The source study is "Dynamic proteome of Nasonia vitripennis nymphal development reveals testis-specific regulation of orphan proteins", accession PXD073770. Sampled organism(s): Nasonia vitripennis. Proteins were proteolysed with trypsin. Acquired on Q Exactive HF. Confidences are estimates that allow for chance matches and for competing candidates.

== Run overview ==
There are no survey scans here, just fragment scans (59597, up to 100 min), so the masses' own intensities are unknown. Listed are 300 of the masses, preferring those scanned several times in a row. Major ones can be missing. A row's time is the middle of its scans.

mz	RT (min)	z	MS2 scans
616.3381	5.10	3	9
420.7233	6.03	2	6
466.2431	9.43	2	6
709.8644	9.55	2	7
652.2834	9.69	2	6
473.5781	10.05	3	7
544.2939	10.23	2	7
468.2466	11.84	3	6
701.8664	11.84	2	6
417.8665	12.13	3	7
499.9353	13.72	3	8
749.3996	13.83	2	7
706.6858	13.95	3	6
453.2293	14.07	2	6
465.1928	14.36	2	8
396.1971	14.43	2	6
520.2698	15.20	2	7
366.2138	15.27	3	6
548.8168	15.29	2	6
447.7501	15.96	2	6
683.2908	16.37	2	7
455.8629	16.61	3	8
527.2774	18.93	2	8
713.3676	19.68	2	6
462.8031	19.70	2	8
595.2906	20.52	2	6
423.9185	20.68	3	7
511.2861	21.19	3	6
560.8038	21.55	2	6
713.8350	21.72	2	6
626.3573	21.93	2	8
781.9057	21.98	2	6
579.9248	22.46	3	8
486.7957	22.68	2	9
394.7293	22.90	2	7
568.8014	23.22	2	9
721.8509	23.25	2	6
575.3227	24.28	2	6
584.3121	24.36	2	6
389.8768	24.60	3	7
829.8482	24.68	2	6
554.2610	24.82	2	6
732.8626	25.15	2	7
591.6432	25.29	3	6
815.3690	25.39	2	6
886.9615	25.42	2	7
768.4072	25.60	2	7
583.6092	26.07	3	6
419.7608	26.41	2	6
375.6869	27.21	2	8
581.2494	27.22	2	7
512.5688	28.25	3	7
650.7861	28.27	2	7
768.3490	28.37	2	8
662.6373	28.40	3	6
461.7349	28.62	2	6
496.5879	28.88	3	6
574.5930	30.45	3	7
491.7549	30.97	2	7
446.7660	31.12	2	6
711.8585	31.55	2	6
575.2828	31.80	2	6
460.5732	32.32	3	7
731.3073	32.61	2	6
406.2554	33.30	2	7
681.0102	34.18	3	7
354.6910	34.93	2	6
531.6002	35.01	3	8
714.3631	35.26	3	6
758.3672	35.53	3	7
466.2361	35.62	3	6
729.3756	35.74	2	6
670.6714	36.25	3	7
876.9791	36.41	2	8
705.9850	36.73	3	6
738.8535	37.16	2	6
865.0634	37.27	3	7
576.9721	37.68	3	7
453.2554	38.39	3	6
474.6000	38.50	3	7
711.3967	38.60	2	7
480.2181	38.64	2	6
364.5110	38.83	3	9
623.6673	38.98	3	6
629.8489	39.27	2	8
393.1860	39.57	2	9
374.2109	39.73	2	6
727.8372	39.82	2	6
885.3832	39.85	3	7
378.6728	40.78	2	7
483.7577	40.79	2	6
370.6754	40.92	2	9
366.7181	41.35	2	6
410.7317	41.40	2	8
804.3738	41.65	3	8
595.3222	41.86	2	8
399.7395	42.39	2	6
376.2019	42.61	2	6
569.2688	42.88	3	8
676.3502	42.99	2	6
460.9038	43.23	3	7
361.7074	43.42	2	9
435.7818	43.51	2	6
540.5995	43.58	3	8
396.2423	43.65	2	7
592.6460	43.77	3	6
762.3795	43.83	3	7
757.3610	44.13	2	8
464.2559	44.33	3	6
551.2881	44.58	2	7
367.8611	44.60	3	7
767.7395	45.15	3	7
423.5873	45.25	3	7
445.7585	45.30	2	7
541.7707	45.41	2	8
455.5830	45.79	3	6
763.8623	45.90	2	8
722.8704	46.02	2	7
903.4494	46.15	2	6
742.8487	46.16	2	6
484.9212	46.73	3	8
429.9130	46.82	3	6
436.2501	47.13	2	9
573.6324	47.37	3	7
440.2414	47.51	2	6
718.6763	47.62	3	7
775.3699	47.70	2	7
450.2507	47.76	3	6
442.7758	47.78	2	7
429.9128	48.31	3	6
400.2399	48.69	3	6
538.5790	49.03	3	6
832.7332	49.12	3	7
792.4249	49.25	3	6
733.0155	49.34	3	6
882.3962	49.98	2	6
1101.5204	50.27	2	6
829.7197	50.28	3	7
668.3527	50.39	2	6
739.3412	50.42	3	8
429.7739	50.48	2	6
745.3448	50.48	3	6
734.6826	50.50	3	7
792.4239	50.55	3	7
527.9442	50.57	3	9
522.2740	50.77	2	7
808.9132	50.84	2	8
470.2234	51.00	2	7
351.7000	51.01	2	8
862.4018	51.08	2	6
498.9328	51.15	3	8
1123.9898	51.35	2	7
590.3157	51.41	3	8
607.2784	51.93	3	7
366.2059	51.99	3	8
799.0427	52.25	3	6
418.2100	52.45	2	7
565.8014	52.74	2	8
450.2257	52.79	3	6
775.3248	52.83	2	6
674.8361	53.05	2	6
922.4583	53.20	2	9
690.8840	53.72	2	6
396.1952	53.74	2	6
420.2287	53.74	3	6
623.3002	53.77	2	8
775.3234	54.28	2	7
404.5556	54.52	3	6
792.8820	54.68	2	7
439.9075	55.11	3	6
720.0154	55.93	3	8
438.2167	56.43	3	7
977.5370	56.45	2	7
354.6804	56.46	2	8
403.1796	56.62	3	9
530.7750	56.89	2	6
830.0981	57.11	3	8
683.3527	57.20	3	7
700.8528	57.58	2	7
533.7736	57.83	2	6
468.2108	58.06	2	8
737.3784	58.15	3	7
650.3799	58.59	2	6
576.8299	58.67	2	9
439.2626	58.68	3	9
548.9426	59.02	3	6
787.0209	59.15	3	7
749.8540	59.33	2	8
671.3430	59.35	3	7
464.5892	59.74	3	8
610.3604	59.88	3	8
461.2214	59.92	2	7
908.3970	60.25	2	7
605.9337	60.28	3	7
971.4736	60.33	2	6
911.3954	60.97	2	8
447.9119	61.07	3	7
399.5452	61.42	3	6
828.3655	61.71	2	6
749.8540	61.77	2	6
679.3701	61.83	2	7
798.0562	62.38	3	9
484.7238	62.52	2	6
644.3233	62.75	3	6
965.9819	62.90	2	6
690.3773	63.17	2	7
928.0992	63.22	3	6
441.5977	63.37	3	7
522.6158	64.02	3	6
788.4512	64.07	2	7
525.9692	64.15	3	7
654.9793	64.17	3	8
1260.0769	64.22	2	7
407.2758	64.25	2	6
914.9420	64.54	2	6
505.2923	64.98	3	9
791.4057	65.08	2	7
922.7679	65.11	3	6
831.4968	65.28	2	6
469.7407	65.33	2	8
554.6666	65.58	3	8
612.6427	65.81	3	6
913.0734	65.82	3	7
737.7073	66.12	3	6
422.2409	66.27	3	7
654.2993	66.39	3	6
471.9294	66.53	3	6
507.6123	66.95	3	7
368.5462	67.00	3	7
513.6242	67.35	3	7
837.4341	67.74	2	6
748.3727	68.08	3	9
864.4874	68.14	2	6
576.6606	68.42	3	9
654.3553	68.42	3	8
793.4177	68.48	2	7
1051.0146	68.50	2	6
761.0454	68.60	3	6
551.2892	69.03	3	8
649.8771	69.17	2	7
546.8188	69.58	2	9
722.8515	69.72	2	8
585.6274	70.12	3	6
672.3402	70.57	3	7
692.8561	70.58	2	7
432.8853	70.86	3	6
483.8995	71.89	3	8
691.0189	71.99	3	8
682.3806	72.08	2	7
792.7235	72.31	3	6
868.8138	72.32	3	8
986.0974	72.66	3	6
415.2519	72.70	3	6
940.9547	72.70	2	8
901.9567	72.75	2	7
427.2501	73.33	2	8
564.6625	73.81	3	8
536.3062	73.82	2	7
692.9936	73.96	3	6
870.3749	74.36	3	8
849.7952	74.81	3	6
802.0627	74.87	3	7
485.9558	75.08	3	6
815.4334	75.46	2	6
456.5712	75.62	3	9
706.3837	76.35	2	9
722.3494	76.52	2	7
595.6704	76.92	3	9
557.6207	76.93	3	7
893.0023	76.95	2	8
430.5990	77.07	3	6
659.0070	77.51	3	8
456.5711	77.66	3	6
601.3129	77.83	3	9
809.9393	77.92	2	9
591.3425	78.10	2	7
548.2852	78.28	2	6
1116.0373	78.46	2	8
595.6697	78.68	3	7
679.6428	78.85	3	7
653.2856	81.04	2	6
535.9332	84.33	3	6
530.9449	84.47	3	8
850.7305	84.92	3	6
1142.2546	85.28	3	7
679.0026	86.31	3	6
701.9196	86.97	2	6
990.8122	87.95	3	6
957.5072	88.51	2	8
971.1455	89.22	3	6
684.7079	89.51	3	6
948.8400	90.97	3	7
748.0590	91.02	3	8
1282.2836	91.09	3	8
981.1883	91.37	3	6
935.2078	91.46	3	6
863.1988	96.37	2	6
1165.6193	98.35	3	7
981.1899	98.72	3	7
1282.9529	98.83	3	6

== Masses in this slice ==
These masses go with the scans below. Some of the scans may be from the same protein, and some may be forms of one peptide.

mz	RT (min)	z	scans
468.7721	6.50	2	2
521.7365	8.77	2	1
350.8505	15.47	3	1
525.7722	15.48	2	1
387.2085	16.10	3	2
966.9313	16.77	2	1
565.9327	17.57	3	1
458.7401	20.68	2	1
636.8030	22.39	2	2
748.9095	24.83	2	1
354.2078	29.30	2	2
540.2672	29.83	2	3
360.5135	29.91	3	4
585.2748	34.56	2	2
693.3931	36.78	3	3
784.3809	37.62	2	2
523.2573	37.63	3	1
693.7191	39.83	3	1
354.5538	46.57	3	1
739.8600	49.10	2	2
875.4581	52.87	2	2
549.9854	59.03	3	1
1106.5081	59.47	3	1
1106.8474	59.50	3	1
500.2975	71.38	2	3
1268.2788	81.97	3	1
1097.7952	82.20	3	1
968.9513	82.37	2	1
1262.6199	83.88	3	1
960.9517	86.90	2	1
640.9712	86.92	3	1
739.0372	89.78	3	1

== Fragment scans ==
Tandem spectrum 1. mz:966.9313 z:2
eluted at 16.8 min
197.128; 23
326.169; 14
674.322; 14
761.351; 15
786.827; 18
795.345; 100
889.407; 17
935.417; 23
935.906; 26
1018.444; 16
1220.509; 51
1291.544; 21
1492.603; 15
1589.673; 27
Call: ITEPSNASDEQSNANNNK, high
Interpreted peaks:
197.13: b2-H2O
326.17: b3-H2O
674.32: y6
761.35: y7
786.83: y15-NH3 2+
795.35: y15 2+
889.41: y8
1018.44: y9
1220.51: y11
1291.54: y12
1589.67: y15

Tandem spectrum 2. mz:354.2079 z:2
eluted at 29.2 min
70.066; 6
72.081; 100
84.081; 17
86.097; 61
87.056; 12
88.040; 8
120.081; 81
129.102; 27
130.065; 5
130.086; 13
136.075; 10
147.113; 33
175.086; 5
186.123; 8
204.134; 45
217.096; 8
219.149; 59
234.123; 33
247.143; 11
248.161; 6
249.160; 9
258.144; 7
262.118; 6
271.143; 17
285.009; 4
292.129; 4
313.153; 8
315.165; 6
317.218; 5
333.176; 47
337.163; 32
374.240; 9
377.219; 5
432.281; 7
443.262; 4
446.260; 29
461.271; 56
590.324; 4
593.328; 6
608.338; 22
Call: VFSGIGK, very high
Interpreted peaks:
72.08: imm(V)
84.08: imm(K-NH3)
86.10: imm(L/I)
120.08: imm(F)
129.10: y1-H2O
130.09: y1-NH3
147.11: y1
186.12: y2-H2O
204.13: y2
219.15: a2
247.14: b2
258.14: SGI internal
292.13: FSG internal
315.17: SGIG internal
317.22: y3
374.24: y4
443.26: y5-H2O
461.27: y5
590.32: y6-H2O
608.34: y6

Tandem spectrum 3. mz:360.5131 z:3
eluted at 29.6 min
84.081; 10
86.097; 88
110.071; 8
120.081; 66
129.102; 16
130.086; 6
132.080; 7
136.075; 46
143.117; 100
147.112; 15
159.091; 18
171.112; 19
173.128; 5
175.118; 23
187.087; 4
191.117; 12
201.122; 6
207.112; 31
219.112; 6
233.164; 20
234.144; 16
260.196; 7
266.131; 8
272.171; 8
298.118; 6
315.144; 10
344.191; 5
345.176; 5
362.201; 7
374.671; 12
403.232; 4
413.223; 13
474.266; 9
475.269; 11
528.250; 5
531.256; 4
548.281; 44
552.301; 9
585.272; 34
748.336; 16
Call: LFAYGDTHR, very high
Interpreted peaks:
86.10: imm(L/I)
110.07: imm(H)
120.08: imm(F)
136.08: imm(Y)
175.12: y1
191.12: FA-CO internal
207.11: y3 2+
219.11: FA internal
233.16: a2
374.67: y6 2+
413.22: y3
528.25: y4
585.27: y5
748.34: y6

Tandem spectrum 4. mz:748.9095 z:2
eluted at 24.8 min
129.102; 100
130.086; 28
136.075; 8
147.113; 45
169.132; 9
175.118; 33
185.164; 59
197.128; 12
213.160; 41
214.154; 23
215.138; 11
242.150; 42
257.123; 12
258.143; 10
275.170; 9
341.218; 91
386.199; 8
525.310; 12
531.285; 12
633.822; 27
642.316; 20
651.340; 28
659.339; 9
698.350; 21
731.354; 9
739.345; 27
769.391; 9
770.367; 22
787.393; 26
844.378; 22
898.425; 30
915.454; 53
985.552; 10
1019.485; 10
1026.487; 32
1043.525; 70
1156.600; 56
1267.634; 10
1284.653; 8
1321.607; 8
Call: VLQIQQQQQQQK, very high
Interpreted peaks:
129.10: y1-H2O
130.09: y1-NH3
147.11: y1
185.16: a2
213.16: b2
214.15: LQ-CO internal
242.15: LQ internal
257.12: QQ internal
258.14: y2-NH3
275.17: y2
341.22: b3
386.20: y3-NH3
531.29: y4
642.32: y5-NH3
659.34: y5
770.37: y6-NH3
787.39: y6
898.43: y7-NH3
915.45: y7
1026.49: y8-NH3
1043.53: y8
1156.60: y9
1267.63: y10-NH3
1284.65: y10

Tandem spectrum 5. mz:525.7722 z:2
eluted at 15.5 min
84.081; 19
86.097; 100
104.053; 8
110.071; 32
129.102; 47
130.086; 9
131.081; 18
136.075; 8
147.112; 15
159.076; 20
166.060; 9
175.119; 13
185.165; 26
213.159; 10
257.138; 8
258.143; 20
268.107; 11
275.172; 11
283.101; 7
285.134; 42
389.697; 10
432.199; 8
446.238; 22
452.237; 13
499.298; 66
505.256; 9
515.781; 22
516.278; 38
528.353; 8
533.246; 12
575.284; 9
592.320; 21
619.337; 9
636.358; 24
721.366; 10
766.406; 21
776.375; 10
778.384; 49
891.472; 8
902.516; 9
Call: FHFKTDQK, very high
Interpreted peaks:
84.08: imm(K-NH3)
110.07: imm(H)
129.10: y1-H2O
130.09: y1-NH3
147.11: y1
257.14: a2
258.14: y2-NH3
275.17: y2
285.13: b2
432.20: b3
452.24: y7 2+
619.34: y5
766.41: y6
776.38: b6

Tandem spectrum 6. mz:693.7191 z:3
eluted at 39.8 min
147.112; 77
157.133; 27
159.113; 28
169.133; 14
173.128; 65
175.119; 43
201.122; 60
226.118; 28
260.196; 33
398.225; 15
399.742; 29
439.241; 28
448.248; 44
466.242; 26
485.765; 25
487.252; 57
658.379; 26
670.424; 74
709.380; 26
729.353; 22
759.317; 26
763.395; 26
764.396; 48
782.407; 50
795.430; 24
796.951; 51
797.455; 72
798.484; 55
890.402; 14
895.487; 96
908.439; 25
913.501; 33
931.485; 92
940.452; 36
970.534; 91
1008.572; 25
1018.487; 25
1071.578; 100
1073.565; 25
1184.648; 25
Call: SVKGDPPTLLTGN[Deamidated]GAPIANKK, high
Interpreted peaks:
147.11: y1
159.11: a2
226.12: GAP internal
399.74: y8 2+
439.24: b9-H2O 2+
448.25: b9 2+
485.77: y10 2+
487.25: b5
670.42: y6
764.40: b8-H2O
782.41: b8
796.95: y16 2+
797.46: y16 2+ M+1
798.48: y8
895.49: b9
913.50: y9
970.53: y10
1008.57: b10
1071.58: y11
1184.65: y12

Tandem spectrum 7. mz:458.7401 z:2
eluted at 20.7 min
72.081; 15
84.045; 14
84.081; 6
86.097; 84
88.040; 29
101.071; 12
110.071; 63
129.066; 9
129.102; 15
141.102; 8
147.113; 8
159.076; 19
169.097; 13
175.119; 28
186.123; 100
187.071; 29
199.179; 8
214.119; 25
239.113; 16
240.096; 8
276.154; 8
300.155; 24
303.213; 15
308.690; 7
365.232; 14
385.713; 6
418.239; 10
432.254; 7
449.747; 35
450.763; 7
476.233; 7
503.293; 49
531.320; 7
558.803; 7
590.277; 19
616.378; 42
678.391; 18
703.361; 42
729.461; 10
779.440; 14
Call: NVLNAEEK, very high
Interpreted peaks:
72.08: imm(V)
84.05: imm(E-H2O)
84.08: imm(K-NH3)
86.10: imm(L/I)
129.10: y1-H2O
147.11: y1
186.12: a2
214.12: b2
276.15: y2
476.23: y4
590.28: y5
703.36: y6
Probable co-eluting peptide: DALLAEKR [z=2] - y1 175.12, b2 187.07, b3 300.16, y2 303.21, y3 432.25, y4 503.29, y5 616.38, y6 729.46

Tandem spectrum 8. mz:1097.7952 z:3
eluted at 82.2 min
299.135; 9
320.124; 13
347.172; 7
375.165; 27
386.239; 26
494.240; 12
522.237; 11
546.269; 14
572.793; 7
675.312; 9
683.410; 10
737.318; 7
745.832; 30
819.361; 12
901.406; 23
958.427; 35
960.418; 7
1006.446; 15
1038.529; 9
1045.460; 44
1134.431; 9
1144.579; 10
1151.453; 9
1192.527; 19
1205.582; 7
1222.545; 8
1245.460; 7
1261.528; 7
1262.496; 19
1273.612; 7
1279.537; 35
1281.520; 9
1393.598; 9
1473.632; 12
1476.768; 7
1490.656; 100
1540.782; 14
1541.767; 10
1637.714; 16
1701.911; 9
Call: DGFMC[Carbamidomethyl]LNNQAGAPNYFPNSFSGPEEC[Carbamidomethyl]PAAK with an M+1 precursor, low; or DGFMC[Carbamidomethyl]LN[Deamidated]NQAGAPNYFPNSFSGPEEC[Carbamidomethyl]PAAK, very low; or DGFMC[Carbamidomethyl]LNN[Deamidated]QAGAPNYFPNSFSGPEEC[Carbamidomethyl]PAAK, very low; or DGFMC[Carbamidomethyl]LNNQAGAPN[Deamidated]YFPNSFSGPEEC[Carbamidomethyl]PAAK, very low
A deamidated peptide is hard to tell from a heavier isotope of the unmodified one.
Interpreted peaks under the best match:
299.14: PNS internal
320.12: b3
375.17: PNY internal
386.24: y4
522.24: PNYF internal
546.27: y5
675.31: y6
737.32: y14-NH3 2+
745.83: y14 2+
819.36: y15 2+
901.41: y8
958.43: y9
1006.45: y18 2+
1045.46: y10
1134.43: b10-NH3
1151.45: b10
1192.53: y11
1262.50: b12-NH3
1393.60: y13
1473.63: y14-NH3
1490.66: y14
1637.71: y15

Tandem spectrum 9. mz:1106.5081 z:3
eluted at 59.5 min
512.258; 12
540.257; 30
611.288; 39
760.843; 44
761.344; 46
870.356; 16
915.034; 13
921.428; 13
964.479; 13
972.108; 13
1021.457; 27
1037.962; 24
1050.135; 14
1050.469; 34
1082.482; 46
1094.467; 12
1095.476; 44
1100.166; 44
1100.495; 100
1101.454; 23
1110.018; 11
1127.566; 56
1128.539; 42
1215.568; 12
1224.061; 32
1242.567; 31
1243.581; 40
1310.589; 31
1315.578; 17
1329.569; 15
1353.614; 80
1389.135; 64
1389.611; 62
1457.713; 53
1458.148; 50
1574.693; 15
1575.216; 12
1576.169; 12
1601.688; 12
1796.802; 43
Call: APSFHASGDVERHEPVNEDDYGQASLFWR with an M+1 precursor, high
Interpreted peaks:
512.26: a5
540.26: b5
611.29: b6
760.84: b14 2+
761.34: b14 2+ M+1
1037.96: b19 2+
1050.14: y27 3+
1050.47: y27 3+ M+1
1095.48: b20 2+
1100.17: parent-H2O 3+
1100.50: parent-NH3 3+
1110.02: y18 2+
1127.57: y9
1215.57: y20-NH3 2+
1224.06: y20 2+
1242.57: y10
1243.58: y10 M+1
1353.61: y23 2+
1389.14: y24 2+
1574.69: y27 2+
1796.80: y15

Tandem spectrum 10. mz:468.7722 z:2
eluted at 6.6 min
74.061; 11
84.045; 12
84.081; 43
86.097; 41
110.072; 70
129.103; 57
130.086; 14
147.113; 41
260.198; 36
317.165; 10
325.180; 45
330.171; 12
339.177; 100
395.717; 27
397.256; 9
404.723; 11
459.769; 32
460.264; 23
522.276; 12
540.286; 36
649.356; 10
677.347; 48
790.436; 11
Call: RNPATHLK, high
Interpreted peaks:
74.06: imm(T)
84.08: imm(K-NH3)
86.10: imm(L/I)
110.07: imm(H)
129.10: y1-H2O
130.09: y1-NH3
147.11: y1
260.20: y2
330.17: b6-H2O 2+
339.18: b6 2+
395.72: b7 2+
397.26: y3
459.77: parent-H2O 2+
460.26: parent-NH3 2+
522.28: b5-H2O
540.29: b5
649.36: y6-NH3
677.35: b6
790.44: b7

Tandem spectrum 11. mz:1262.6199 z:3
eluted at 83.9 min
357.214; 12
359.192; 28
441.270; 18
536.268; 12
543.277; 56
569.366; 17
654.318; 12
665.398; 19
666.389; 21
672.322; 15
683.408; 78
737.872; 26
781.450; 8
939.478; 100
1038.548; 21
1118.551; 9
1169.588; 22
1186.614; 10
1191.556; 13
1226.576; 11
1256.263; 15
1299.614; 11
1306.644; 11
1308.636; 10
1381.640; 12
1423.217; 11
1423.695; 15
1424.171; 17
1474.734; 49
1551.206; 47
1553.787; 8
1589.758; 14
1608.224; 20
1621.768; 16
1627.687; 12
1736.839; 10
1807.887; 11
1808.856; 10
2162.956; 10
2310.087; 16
Call: LVLDKNPENYFTDVEQAAFDPAHMVPGIEPSPDK with an M+2 precursor, high
Interpreted peaks:
357.21: LDK internal
359.19: y3
441.27: b4
536.27: PAHMV internal
543.28: y5
569.37: b5
665.40: b6-H2O
666.39: b6-NH3
672.32: y6
683.41: b6
737.87: y14 2+
939.48: y9
1038.55: y10
1169.59: y11
1186.61: b10
1256.26: parent-NH3 3+
1299.61: y24 2+
1306.64: y12
1474.73: y14
1551.21: y28 2+
1589.76: y15
1608.22: y29 2+
1736.84: y16
2310.09: b20

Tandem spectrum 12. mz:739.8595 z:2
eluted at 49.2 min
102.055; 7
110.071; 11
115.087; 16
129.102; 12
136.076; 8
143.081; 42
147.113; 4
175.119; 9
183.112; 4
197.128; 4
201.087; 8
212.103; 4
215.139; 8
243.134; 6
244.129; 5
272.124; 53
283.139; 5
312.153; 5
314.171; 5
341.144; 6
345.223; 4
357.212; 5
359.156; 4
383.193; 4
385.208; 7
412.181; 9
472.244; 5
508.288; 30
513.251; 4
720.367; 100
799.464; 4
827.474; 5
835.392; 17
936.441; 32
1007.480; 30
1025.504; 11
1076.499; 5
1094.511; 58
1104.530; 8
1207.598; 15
Call: AAELSATDPDYGIR, very high
Interpreted peaks:
102.06: imm(E)
115.09: a2
136.08: imm(Y)
143.08: b2
175.12: y1
201.09: AE internal
215.14: EL-CO internal
243.13: EL internal
244.13: a3
272.12: b3
314.17: AEL internal
345.22: y3
357.21: a4
385.21: b4
472.24: b5
508.29: y4
720.37: y6
835.39: y7
936.44: y8
1007.48: y9
1076.50: y10-H2O
1094.51: y10
1207.60: y11

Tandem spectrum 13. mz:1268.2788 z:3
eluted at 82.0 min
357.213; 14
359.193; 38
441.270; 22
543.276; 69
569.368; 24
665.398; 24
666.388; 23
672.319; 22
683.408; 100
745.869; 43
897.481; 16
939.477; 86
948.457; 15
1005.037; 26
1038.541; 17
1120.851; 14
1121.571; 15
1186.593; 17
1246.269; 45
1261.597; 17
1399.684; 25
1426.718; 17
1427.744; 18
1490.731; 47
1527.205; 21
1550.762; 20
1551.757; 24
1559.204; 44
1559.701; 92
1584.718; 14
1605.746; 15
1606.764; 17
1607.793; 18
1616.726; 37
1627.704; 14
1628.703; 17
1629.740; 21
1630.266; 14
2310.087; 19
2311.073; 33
Call: LVLDKNPENYFTDVEQ[Deamidated]AAFDPAHM[Oxidation]VPGIEPSPDK with an M+2 precursor, low; or LVLDKNPENYFTDVEQAAFDPAHM[Oxidation]VPGIEPSPDK with an M+3 precursor, very low; or LVLDKNPEN[Deamidated]YFTDVEQAAFDPAHM[Oxidation]VPGIEPSPDK with an M+2 precursor, very low
A deamidated peptide is hard to tell from a heavier isotope of the unmodified one.
Interpreted peaks under the best match:
357.21: LDK internal
359.19: y3
441.27: b4
543.28: y5
569.37: b5
665.40: b6-H2O
666.39: b6-NH3
672.32: y6
683.41: b6
745.87: y14 2+
939.48: y9
1038.54: y10
1246.27: parent-CH4SO 3+
1261.60: parent-H2O 3+
1490.73: y14
1559.70: y28 2+
1584.72: y29-CH4SO 2+
1605.75: y15
1616.73: y29 2+
2311.07: b20

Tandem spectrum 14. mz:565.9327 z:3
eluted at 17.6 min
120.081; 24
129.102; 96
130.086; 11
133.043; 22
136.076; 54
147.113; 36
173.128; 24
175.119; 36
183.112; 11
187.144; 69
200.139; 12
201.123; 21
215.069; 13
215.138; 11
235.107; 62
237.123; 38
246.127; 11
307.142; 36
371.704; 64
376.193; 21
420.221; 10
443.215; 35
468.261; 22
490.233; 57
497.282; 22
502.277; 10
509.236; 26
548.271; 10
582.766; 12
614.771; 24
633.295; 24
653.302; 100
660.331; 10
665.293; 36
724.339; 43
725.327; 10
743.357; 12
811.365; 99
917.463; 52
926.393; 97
Call: RKPDC[Carbamidomethyl]LDSAYNNSR, very high
Interpreted peaks:
133.04: imm(C(cam))
136.08: imm(Y)
175.12: y1
235.11: AY internal
376.19: y3
443.22: b7 2+
490.23: y4
497.28: b4
653.30: y5
724.34: y6
811.37: y7
926.39: y8

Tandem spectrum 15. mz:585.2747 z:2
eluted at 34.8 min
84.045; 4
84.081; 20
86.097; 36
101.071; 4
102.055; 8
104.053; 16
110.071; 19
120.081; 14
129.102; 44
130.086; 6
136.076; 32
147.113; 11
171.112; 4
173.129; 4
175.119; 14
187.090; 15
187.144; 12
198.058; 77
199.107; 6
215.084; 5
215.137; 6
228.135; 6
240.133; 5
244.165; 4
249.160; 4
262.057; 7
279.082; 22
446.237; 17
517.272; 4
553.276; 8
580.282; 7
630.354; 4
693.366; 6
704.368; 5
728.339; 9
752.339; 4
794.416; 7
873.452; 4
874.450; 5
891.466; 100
Call: MM[Oxidation]PTINYQR, moderate; or M[Oxidation]MPTINYQR, very low
The peaks do not settle the modification site.
Interpreted peaks under the best match:
84.05: imm(Q-NH3)
86.10: imm(L/I)
101.07: imm(Q)
104.05: imm(M)
136.08: imm(Y)
171.11: PT-CO internal
175.12: y1
187.14: TI-CO internal
199.11: PT internal
215.08: b2-CH4SO
215.14: TI internal
228.14: IN internal
279.08: b2
446.24: y7 2+
553.28: parent-CH4SO 2+
580.28: y4
693.37: y5
794.42: y6
873.45: y7-H2O
891.47: y7

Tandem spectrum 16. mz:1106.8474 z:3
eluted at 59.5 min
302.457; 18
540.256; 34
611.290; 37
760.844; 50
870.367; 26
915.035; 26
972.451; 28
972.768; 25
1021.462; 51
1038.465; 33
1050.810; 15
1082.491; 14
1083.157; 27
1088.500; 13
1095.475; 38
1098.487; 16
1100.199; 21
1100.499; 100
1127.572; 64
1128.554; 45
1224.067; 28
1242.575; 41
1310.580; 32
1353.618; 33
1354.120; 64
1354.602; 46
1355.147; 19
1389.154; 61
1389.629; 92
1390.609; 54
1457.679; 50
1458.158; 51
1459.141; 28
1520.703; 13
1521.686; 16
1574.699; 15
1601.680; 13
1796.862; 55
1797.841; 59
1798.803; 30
Call: APSFHASGDVERHEPVNEDDYGQASLFWR with an M+2 precursor, moderate; or APSFHASGDVERHEPVN[Deamidated]EDDYGQASLFWR with an M+1 precursor, very low
A deamidated peptide is hard to tell from a heavier isotope of the unmodified one.
Interpreted peaks under the best match:
540.26: b5
611.29: b6
760.84: b14 2+
870.37: b9
1082.49: y28 3+
1095.48: b20 2+
1098.49: b11
1100.50: parent-NH3 3+
1127.57: y9
1224.07: y20 2+
1242.58: y10
1353.62: y23 2+
1354.12: y23 2+ M+1
1389.15: y24 2+
1457.68: y25 2+
1520.70: b14
1574.70: y27 2+

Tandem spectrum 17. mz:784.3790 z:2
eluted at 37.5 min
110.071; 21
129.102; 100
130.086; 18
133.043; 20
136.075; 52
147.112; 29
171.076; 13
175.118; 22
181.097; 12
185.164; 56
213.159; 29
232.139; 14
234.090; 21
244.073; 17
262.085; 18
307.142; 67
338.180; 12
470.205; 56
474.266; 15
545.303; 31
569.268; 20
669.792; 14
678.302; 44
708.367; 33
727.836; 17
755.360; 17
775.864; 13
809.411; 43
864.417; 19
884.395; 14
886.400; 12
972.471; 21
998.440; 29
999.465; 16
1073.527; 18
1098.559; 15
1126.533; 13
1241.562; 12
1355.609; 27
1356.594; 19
Call: LVNDKNEWVYC[Carbamidomethyl]K, very high
Interpreted peaks:
129.10: y1-H2O
130.09: y1-NH3
133.04: imm(C(cam))
136.08: imm(Y)
147.11: y1
185.16: a2
213.16: b2
307.14: y2
470.21: y3
569.27: y4
669.79: y10-NH3 2+
678.30: y10 2+
727.84: y11 2+
755.36: y5
775.86: parent-NH3 2+
884.40: y6
998.44: y7
1098.56: b9
1126.53: y8
1241.56: y9
1355.61: y10

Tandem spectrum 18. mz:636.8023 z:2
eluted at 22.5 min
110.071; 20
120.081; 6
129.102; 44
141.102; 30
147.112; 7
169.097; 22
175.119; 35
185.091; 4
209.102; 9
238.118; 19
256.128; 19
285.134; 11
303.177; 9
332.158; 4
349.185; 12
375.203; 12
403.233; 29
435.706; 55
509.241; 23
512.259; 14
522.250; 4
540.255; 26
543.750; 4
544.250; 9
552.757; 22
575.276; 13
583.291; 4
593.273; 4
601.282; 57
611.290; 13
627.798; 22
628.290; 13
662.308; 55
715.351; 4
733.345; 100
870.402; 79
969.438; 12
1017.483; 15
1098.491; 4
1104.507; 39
Call: APSFHASGDVER, very high
Interpreted peaks:
110.07: imm(H)
120.08: imm(F)
141.10: a2
169.10: b2
175.12: y1
185.09: PS internal
209.10: HA internal
238.12: b3-H2O
256.13: b3
285.13: FH internal
332.16: PSF internal
403.23: y3
435.71: y8 2+
509.24: y9 2+
512.26: a5
522.25: b5-H2O
540.26: b5
543.75: y10-H2O 2+
544.25: y10-NH3 2+
552.76: y10 2+
575.28: y5
593.27: b6-H2O
601.28: y11 2+
611.29: b6
627.80: parent-H2O 2+
628.29: parent-NH3 2+
662.31: y6
733.35: y7
870.40: y8
969.44: b10
1017.48: y9
1098.49: b11
1104.51: y10

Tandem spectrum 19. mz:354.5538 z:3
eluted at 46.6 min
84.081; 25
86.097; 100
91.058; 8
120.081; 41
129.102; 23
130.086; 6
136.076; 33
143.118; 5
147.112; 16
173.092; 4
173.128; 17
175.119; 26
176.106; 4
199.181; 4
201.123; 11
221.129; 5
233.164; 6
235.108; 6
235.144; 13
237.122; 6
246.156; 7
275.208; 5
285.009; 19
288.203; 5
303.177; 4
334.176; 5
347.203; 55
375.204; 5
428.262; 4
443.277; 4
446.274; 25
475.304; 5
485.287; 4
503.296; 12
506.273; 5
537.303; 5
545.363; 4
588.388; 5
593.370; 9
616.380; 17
Call: KFGIGLVTAR, very high
Interpreted peaks:
84.08: imm(K-NH3)
86.10: imm(L/I)
120.08: imm(F)
173.09: TA internal
173.13: VT-CO internal
175.12: y1
201.12: VT internal
246.16: y2
347.20: y3
375.20: FGIG internal
428.26: b4-H2O
446.27: b4
475.30: a5
485.29: b5-H2O
503.30: b5
588.39: a6
616.38: b6

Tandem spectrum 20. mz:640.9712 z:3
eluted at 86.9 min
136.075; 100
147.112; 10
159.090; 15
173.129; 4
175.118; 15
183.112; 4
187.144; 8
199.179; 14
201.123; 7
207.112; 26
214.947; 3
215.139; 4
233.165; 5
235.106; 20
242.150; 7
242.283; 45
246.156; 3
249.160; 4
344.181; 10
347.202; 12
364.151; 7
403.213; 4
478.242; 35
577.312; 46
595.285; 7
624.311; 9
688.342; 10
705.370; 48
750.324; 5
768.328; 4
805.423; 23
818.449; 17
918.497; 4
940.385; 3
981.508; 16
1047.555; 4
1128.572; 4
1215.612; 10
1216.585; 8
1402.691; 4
Call: GDYPSWSFYIQVMTAR, very high
Interpreted peaks:
136.08: imm(Y)
159.09: imm(W)
175.12: y1
207.11: SF-CO internal
235.11: SF internal
242.15: IQ internal
246.16: y2
344.18: y6-H2O 2+
347.20: y3
478.24: y4
577.31: y5
688.34: y6-NH3
705.37: y6
768.33: PSWSFY internal
818.45: y7
940.39: b8
981.51: y8
1128.57: y9
1215.61: y10

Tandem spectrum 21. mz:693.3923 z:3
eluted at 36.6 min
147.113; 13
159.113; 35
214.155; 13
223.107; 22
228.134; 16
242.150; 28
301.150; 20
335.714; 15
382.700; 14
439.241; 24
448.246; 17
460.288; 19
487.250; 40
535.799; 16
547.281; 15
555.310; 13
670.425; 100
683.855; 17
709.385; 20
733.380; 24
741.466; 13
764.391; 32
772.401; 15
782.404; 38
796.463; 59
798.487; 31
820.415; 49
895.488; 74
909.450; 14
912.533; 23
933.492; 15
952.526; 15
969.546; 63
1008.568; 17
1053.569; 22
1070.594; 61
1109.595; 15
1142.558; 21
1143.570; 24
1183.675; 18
Relative to scan 6, this peptide measures about 0.98 Da lighter. Shared peaks include that scan's b5, b8, b9, b9 2+, b10, y1, y6 and y8. Moved by the same mass, divided by the ion's charge: scan 6's y9 to 912.53, y10 to 969.55, y11 to 1070.59, y12 to 1183.68, y16 2+ to 796.46.
Call: SVKGDPPTLLTGNGAPIANKK, very high
Interpreted peaks:
147.11: y1
159.11: a2
301.15: KGD internal
335.71: y6 2+
382.70: b8-H2O 2+
439.24: b9-H2O 2+
448.25: b9 2+
460.29: y4
487.25: b5
535.80: y11 2+
555.31: b11 2+
670.43: y6
741.47: y7
764.39: b8-H2O
782.40: b8
796.46: y16 2+
798.49: y8
895.49: b9
912.53: y9
952.53: y10-NH3
969.55: y10
1008.57: b10
1053.57: y11-NH3
1070.59: y11
1183.68: y12
Probable co-eluting peptide: LQQLKDETGELSSVDEKR [z=3] - b2 242.15, y4 547.28, y6 733.38, y7 820.42, y8 933.49

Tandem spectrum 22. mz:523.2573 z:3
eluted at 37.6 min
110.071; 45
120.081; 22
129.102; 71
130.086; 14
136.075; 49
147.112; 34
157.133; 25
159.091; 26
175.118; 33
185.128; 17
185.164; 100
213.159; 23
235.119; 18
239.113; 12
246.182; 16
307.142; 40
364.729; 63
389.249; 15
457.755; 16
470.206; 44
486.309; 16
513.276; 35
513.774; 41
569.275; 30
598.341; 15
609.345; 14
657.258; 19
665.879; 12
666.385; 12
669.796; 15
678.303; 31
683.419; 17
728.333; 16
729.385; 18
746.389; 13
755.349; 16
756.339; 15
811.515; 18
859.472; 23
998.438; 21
Same neutral mass as scan 17, at another charge and at about the same time. Recurring here: that scan's b2, y1, y2, y3, y4, y5, y7 and y10 2+.
Call: LVNDKNEWVYC[Carbamidomethyl]K, very high
Interpreted peaks:
129.10: y1-H2O
130.09: y1-NH3
136.08: imm(Y)
147.11: y1
159.09: imm(W)
185.16: a2
213.16: b2
307.14: y2
470.21: y3
569.28: y4
669.80: y10-NH3 2+
678.30: y10 2+
755.35: y5
998.44: y7

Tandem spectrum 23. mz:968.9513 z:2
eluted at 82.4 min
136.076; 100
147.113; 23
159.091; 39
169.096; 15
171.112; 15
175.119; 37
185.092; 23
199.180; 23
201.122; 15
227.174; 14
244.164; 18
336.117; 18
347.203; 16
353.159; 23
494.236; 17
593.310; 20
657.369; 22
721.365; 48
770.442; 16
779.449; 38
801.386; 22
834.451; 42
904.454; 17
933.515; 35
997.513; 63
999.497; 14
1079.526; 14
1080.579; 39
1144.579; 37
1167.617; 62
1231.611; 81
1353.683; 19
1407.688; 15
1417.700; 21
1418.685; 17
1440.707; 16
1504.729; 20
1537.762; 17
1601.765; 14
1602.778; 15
Compared with scan 20, the neutral mass is about 16.00 Da heavier. Shared peaks include that scan's y1 and y3. Shifted by that mass: that scan's y4 to 494.24, y5 to 593.31, y6 to 721.37, y7 to 834.45, y8 to 997.51.
Call: GDYPSWSFYIQVM[Oxidation]TAR, very high
Interpreted peaks:
136.08: imm(Y)
159.09: imm(W)
175.12: y1
185.09: PS internal
336.12: b3
347.20: y3
494.24: y4
593.31: y5
657.37: y6-CH4SO
721.37: y6
801.39: y13 2+
834.45: y7
933.52: y8-CH4SO
997.51: y8
1080.58: y9-CH4SO
1144.58: y9
1167.62: y10-CH4SO
1231.61: y10
1417.70: y11
1504.73: y12
1601.77: y13
1602.78: y13 M+1

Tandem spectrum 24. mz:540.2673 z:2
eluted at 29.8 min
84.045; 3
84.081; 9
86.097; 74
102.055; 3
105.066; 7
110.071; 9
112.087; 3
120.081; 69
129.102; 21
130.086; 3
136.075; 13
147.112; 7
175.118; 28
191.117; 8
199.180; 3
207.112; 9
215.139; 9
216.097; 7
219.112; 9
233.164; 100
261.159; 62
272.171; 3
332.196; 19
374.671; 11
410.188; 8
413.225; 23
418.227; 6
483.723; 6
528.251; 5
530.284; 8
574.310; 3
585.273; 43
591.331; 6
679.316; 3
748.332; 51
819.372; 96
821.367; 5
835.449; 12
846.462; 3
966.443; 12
The same neutral mass as scan 3, at another charge and at about the same time. Recurring here: that scan's y1, y3, y4, y5, y6 and y6 2+.
Call: LFAYGDTHR, very high
Interpreted peaks:
86.10: imm(L/I)
110.07: imm(H)
112.09: imm(R-NH3)
120.08: imm(F)
136.08: imm(Y)
175.12: y1
191.12: FA-CO internal
219.11: FA internal
233.16: a2
261.16: b2
332.20: b3
374.67: y6 2+
410.19: y7 2+
413.23: y3
483.72: y8 2+
528.25: y4
585.27: y5
748.33: y6
819.37: y7
966.44: y8

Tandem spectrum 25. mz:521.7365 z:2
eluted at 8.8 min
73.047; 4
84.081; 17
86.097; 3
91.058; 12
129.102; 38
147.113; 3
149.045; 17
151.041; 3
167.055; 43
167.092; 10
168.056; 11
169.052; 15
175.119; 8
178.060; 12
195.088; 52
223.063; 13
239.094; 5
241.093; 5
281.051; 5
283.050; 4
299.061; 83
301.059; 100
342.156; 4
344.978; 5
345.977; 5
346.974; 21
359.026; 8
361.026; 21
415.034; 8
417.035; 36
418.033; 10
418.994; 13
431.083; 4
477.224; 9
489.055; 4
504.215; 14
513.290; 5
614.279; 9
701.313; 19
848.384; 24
Call: GHFSHGMNR, very high
Interpreted peaks:
167.09: a2
175.12: y1
195.09: b2
342.16: b3
477.22: y4
614.28: y5
701.31: y6
848.38: y7

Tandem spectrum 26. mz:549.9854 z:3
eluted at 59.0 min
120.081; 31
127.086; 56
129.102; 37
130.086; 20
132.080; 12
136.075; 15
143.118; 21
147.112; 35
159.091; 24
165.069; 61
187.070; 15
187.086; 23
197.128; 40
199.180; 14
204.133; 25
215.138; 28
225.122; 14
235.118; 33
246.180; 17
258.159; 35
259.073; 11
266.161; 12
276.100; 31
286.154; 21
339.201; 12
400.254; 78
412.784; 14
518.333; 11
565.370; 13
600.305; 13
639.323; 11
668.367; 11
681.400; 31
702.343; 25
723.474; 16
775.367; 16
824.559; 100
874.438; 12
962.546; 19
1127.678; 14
Call: VWPHKEFPLIPVGK with an M+1 precursor, high
Interpreted peaks:
120.08: imm(F)
129.10: y1-H2O
130.09: y1-NH3
147.11: y1
159.09: imm(W)
204.13: y2
258.16: a2
286.15: b2
400.25: y4
639.32: PHKEF internal
681.40: y12 2+
723.47: y7
1127.68: y10

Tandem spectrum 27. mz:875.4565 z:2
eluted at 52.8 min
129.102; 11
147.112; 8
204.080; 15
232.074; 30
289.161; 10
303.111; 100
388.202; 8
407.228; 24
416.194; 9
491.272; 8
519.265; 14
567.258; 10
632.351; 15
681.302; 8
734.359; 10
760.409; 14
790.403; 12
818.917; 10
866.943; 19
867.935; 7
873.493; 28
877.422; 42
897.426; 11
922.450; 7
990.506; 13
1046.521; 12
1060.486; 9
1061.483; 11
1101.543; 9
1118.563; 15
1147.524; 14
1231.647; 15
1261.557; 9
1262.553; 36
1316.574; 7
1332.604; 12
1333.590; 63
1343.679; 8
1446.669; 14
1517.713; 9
Call: LGPNHLQLPVNC[Carbamidomethyl]PYK, very high
Interpreted peaks:
129.10: y1-H2O
147.11: y1
407.23: y3
491.27: a5
519.27: b5
567.26: y4
632.35: b6
681.30: y5
760.41: b7
790.40: y13 2+
818.92: y14 2+
866.94: parent-NH3 2+
873.49: b8
877.42: y7
990.51: y8
1101.54: y9-NH3
1118.56: y9
1231.65: y10
1343.68: b12
Probable co-eluting peptide: C[Carbamidomethyl]AAIANSYYTC[Carbamidomethyl]AINR [z=2] - b2 232.07, y2 289.16, b3 303.11, b4 416.19, y6 734.36, y7 897.43, y8 1060.49, y9 1147.52, y10 1261.56, y11 1332.60

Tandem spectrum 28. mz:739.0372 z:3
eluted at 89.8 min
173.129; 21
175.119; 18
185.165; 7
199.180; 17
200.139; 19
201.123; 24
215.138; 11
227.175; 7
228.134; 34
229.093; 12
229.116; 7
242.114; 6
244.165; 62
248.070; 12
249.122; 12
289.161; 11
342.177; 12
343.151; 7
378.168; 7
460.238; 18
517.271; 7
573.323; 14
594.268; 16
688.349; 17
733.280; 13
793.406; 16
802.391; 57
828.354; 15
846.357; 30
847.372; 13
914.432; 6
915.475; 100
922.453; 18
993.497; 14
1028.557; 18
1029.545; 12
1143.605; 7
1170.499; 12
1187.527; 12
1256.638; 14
Call: C[Carbamidomethyl]SIQDELLNNLLNDISEPK, very high
Interpreted peaks:
173.13: SI-CO internal
199.18: LL-CO internal
200.14: LN-CO internal
201.12: SI internal
227.18: LL internal
228.13: LN internal
229.09: NN internal
229.12: DI internal
244.17: y2
248.07: b2
460.24: y4
573.32: y5
688.35: y6
733.28: b6
802.39: y7
828.35: b7-H2O
846.36: b7
915.48: y8
1028.56: y9
1170.50: b10-NH3
1187.53: b10
1256.64: y11
Probable co-eluting peptide: QNVFDDFQC[Carbamidomethyl]AAEYLIDNR [z=3] - y1 175.12, y2 289.16, b3 342.18, y4 517.27, y7 922.45, y8 993.50

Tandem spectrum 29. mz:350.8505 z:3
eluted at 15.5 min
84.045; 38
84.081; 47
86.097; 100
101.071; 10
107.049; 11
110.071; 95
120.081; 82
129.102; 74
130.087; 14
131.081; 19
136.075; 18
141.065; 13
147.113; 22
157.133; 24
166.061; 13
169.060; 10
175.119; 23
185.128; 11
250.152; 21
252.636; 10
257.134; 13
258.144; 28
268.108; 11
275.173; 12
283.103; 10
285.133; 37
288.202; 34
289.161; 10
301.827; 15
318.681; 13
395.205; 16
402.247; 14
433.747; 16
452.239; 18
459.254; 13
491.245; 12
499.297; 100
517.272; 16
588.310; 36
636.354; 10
Same neutral mass as scan 5, at another charge and at about the same time. Recurring here: scan 5's b2, y1, y2 and y7 2+.
Call: FHFKTDQK, very high
Interpreted peaks:
84.05: imm(Q-NH3)
84.08: imm(K-NH3)
101.07: imm(Q)
110.07: imm(H)
120.08: imm(F)
129.10: y1-H2O
130.09: y1-NH3
147.11: y1
258.14: y2-NH3
275.17: y2
285.13: b2
301.83: y7 3+
452.24: y7 2+
491.25: y4

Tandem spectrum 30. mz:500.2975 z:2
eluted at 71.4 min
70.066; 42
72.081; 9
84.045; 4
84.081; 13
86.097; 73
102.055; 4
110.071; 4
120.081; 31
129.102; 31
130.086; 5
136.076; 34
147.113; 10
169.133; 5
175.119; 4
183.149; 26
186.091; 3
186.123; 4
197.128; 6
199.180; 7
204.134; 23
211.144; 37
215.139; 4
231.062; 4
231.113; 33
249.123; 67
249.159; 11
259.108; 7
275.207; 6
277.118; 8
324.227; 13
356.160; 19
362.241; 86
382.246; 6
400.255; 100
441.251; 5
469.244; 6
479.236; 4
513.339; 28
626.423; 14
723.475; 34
Call: EFPLIPVGK, very high
Interpreted peaks:
70.07: imm(P)
72.08: imm(V)
84.05: imm(E-H2O)
84.08: imm(K-NH3)
86.10: imm(L/I)
102.06: a1
120.08: imm(F)
129.10: y1-H2O
130.09: y1-NH3
147.11: y1
169.13: PV-CO internal
183.15: PL-CO internal
186.12: y2-H2O
197.13: PV internal
204.13: y2
211.14: PL internal
249.12: a2
259.11: b2-H2O
277.12: b2
324.23: PLI internal
356.16: b3-H2O
362.24: y7 2+
382.25: y4-H2O
400.26: y4
469.24: b4-H2O
513.34: y5
626.42: y6
723.48: y7

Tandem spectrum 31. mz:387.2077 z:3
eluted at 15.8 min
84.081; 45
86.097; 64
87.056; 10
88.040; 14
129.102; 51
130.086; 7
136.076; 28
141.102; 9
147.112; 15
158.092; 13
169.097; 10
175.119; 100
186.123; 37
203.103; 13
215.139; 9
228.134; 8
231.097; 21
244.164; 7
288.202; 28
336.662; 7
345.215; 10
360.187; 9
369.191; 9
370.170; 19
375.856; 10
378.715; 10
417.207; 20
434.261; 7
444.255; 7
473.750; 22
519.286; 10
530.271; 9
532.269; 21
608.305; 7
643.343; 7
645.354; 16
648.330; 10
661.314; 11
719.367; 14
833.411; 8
Compared with scan 7, this peptide measures about 243.14 Da heavier. Moved by the same mass: that scan's y2 to 519.29 (y4 here), y4 to 719.37 (y6 here), y5 to 833.41 (y7 here).
Call: NVLNAEEKSR, very high
Interpreted peaks:
84.08: imm(K-NH3)
86.10: imm(L/I)
87.06: a1
158.09: y1-NH3
175.12: y1
186.12: a2
228.13: LN internal
360.19: y6 2+
417.21: y7 2+
473.75: y8 2+
519.29: y4
648.33: y5
719.37: y6
833.41: y7

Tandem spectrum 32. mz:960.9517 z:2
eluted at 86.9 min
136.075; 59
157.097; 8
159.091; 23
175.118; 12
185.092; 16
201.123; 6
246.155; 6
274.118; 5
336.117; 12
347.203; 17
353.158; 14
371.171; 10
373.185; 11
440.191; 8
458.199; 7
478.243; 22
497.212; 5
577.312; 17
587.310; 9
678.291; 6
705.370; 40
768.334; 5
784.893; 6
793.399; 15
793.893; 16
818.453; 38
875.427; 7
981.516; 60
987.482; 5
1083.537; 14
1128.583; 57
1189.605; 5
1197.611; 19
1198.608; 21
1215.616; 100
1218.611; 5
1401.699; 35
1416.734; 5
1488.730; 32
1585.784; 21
The same neutral mass as scan 20, at another charge and at about the same time. Shared peaks include that scan's y3, y4, y5, y6, y7, y8, y9 and y10.
Call: GDYPSWSFYIQVMTAR, very high
Interpreted peaks:
136.08: imm(Y)
157.10: PS-CO internal
159.09: imm(W)
175.12: y1
185.09: PS internal
246.16: y2
274.12: SW internal
336.12: b3
347.20: y3
353.16: PSW-H2O internal
371.17: PSW internal
458.20: PSWS internal
478.24: y4
577.31: y5
705.37: y6
768.33: PSWSFY internal
793.40: y13 2+
793.89: y13 2+ M+1
818.45: y7
981.52: y8
1128.58: y9
1197.61: y10-H2O
1198.61: y10-H2O M+1
1215.62: y10
1401.70: y11
1488.73: y12
1585.78: y13

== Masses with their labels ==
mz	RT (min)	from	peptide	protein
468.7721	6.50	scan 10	RNPATHLK	Catalase (A0A7M7QCG1)
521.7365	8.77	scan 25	GHFSHGMNR	Malate dehydrogenase (A0A7M7TEE0)
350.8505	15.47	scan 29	FHFKTDQK	Catalase (A0A7M7QCG1)
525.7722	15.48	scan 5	FHFKTDQK	Catalase (A0A7M7QCG1)
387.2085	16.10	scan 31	NVLNAEEKSR	Catalase (A0A7M7QCG1)
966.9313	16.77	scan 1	ITEPSNASDEQSNANNNK	Eukaryotic translation initiation factor 4E transporter (A0A7M7Q968)
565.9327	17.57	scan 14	RKPDC[Carbamidomethyl]LDSAYNNSR	Eukaryotic translation initiation factor 4E transporter (A0A7M7Q968)
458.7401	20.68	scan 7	NVLNAEEK	Catalase (A0A7M7QCG1)
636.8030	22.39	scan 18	APSFHASGDVER	Catalase (A0A7M7QCG1)
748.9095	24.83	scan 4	VLQIQQQQQQQK	Eukaryotic translation initiation factor 4E transporter (A0A7M7Q968)
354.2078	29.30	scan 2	VFSGIGK	Catalase (A0A7M7QCG1)
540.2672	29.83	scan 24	LFAYGDTHR	Catalase (A0A7M7QCG1)
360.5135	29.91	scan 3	LFAYGDTHR	Catalase (A0A7M7QCG1)
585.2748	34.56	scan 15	MM[Oxidation]PTINYQR (site uncertain)	Catalase (A0A7M7QCG1)
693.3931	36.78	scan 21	SVKGDPPTLLTGNGAPIANKK	Catalase (A0A7M7QCG1)
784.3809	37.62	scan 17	LVNDKNEWVYC[Carbamidomethyl]K	Catalase (A0A7M7QCG1)
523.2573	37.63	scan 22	LVNDKNEWVYC[Carbamidomethyl]K	Catalase (A0A7M7QCG1)
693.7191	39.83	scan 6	SVKGDPPTLLTGN[Deamidated]GAPIANKK	Catalase (A0A7M7QCG1)
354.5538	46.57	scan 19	KFGIGLVTAR	Malate dehydrogenase (A0A7M7TEE0)
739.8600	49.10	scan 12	AAELSATDPDYGIR	Catalase (A0A7M7QCG1)
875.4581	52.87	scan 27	LGPNHLQLPVNC[Carbamidomethyl]PYK	Catalase (A0A7M7QCG1)
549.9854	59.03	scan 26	VWPHKEFPLIPVGK with an M+1 precursor	Catalase (A0A7M7QCG1)
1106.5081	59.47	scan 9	APSFHASGDVERHEPVNEDDYGQASLFWR with an M+1 precursor	Catalase (A0A7M7QCG1)
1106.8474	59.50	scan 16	APSFHASGDVERHEPVNEDDYGQASLFWR with an M+2 precursor (uncertain)	Catalase (A0A7M7QCG1)
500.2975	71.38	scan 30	EFPLIPVGK	Catalase (A0A7M7QCG1)
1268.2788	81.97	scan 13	LVLDKNPENYFTDVEQ[Deamidated]AAFDPAHM[Oxidation]VPGIEPSPDK with an M+2 precursor (uncertain)	Catalase (A0A7M7QCG1)
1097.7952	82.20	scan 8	DGFMC[Carbamidomethyl]LNNQAGAPNYFPNSFSGPEEC[Carbamidomethyl]PAAK with an M+1 precursor (uncertain)	Catalase (A0A7M7QCG1)
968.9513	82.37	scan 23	GDYPSWSFYIQVM[Oxidation]TAR	Catalase (A0A7M7QCG1)
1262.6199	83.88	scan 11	LVLDKNPENYFTDVEQAAFDPAHMVPGIEPSPDK with an M+2 precursor	Catalase (A0A7M7QCG1)
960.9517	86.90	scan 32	GDYPSWSFYIQVMTAR	Catalase (A0A7M7QCG1)
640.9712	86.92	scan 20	GDYPSWSFYIQVMTAR	Catalase (A0A7M7QCG1)
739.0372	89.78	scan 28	C[Carbamidomethyl]SIQDELLNNLLNDISEPK	Eukaryotic translation initiation factor 4E transporter (A0A7M7Q968)

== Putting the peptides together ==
- Scans 1, 4, 14 and 28: 4 peptides of Eukaryotic translation initiation factor 4E transporter (A0A7M7Q968). These scans cover residues 112-125, 540-557, 623-641 and 856-867 of its 1401 residues.
- Scans 2, 3, 5, 6, 7, 8, 9, 10, 11, 12, 13, 15, 16, 17, 18, 20, 21, 22, 23, 24, 26, 27, 29, 30, 31 and 32: 18 peptides of Catalase (A0A7M7QCG1). These scans cover residues 121-141, 201-207, 272-279, 324-343, 352-365, 374-389, 404-451, 457-465 and 468-560 of its 615 residues.
- Scans 19 and 25: 2 peptides of Malate dehydrogenase (A0A7M7TEE0). These scans cover residues 96-104 and 159-168 of its 412 residues.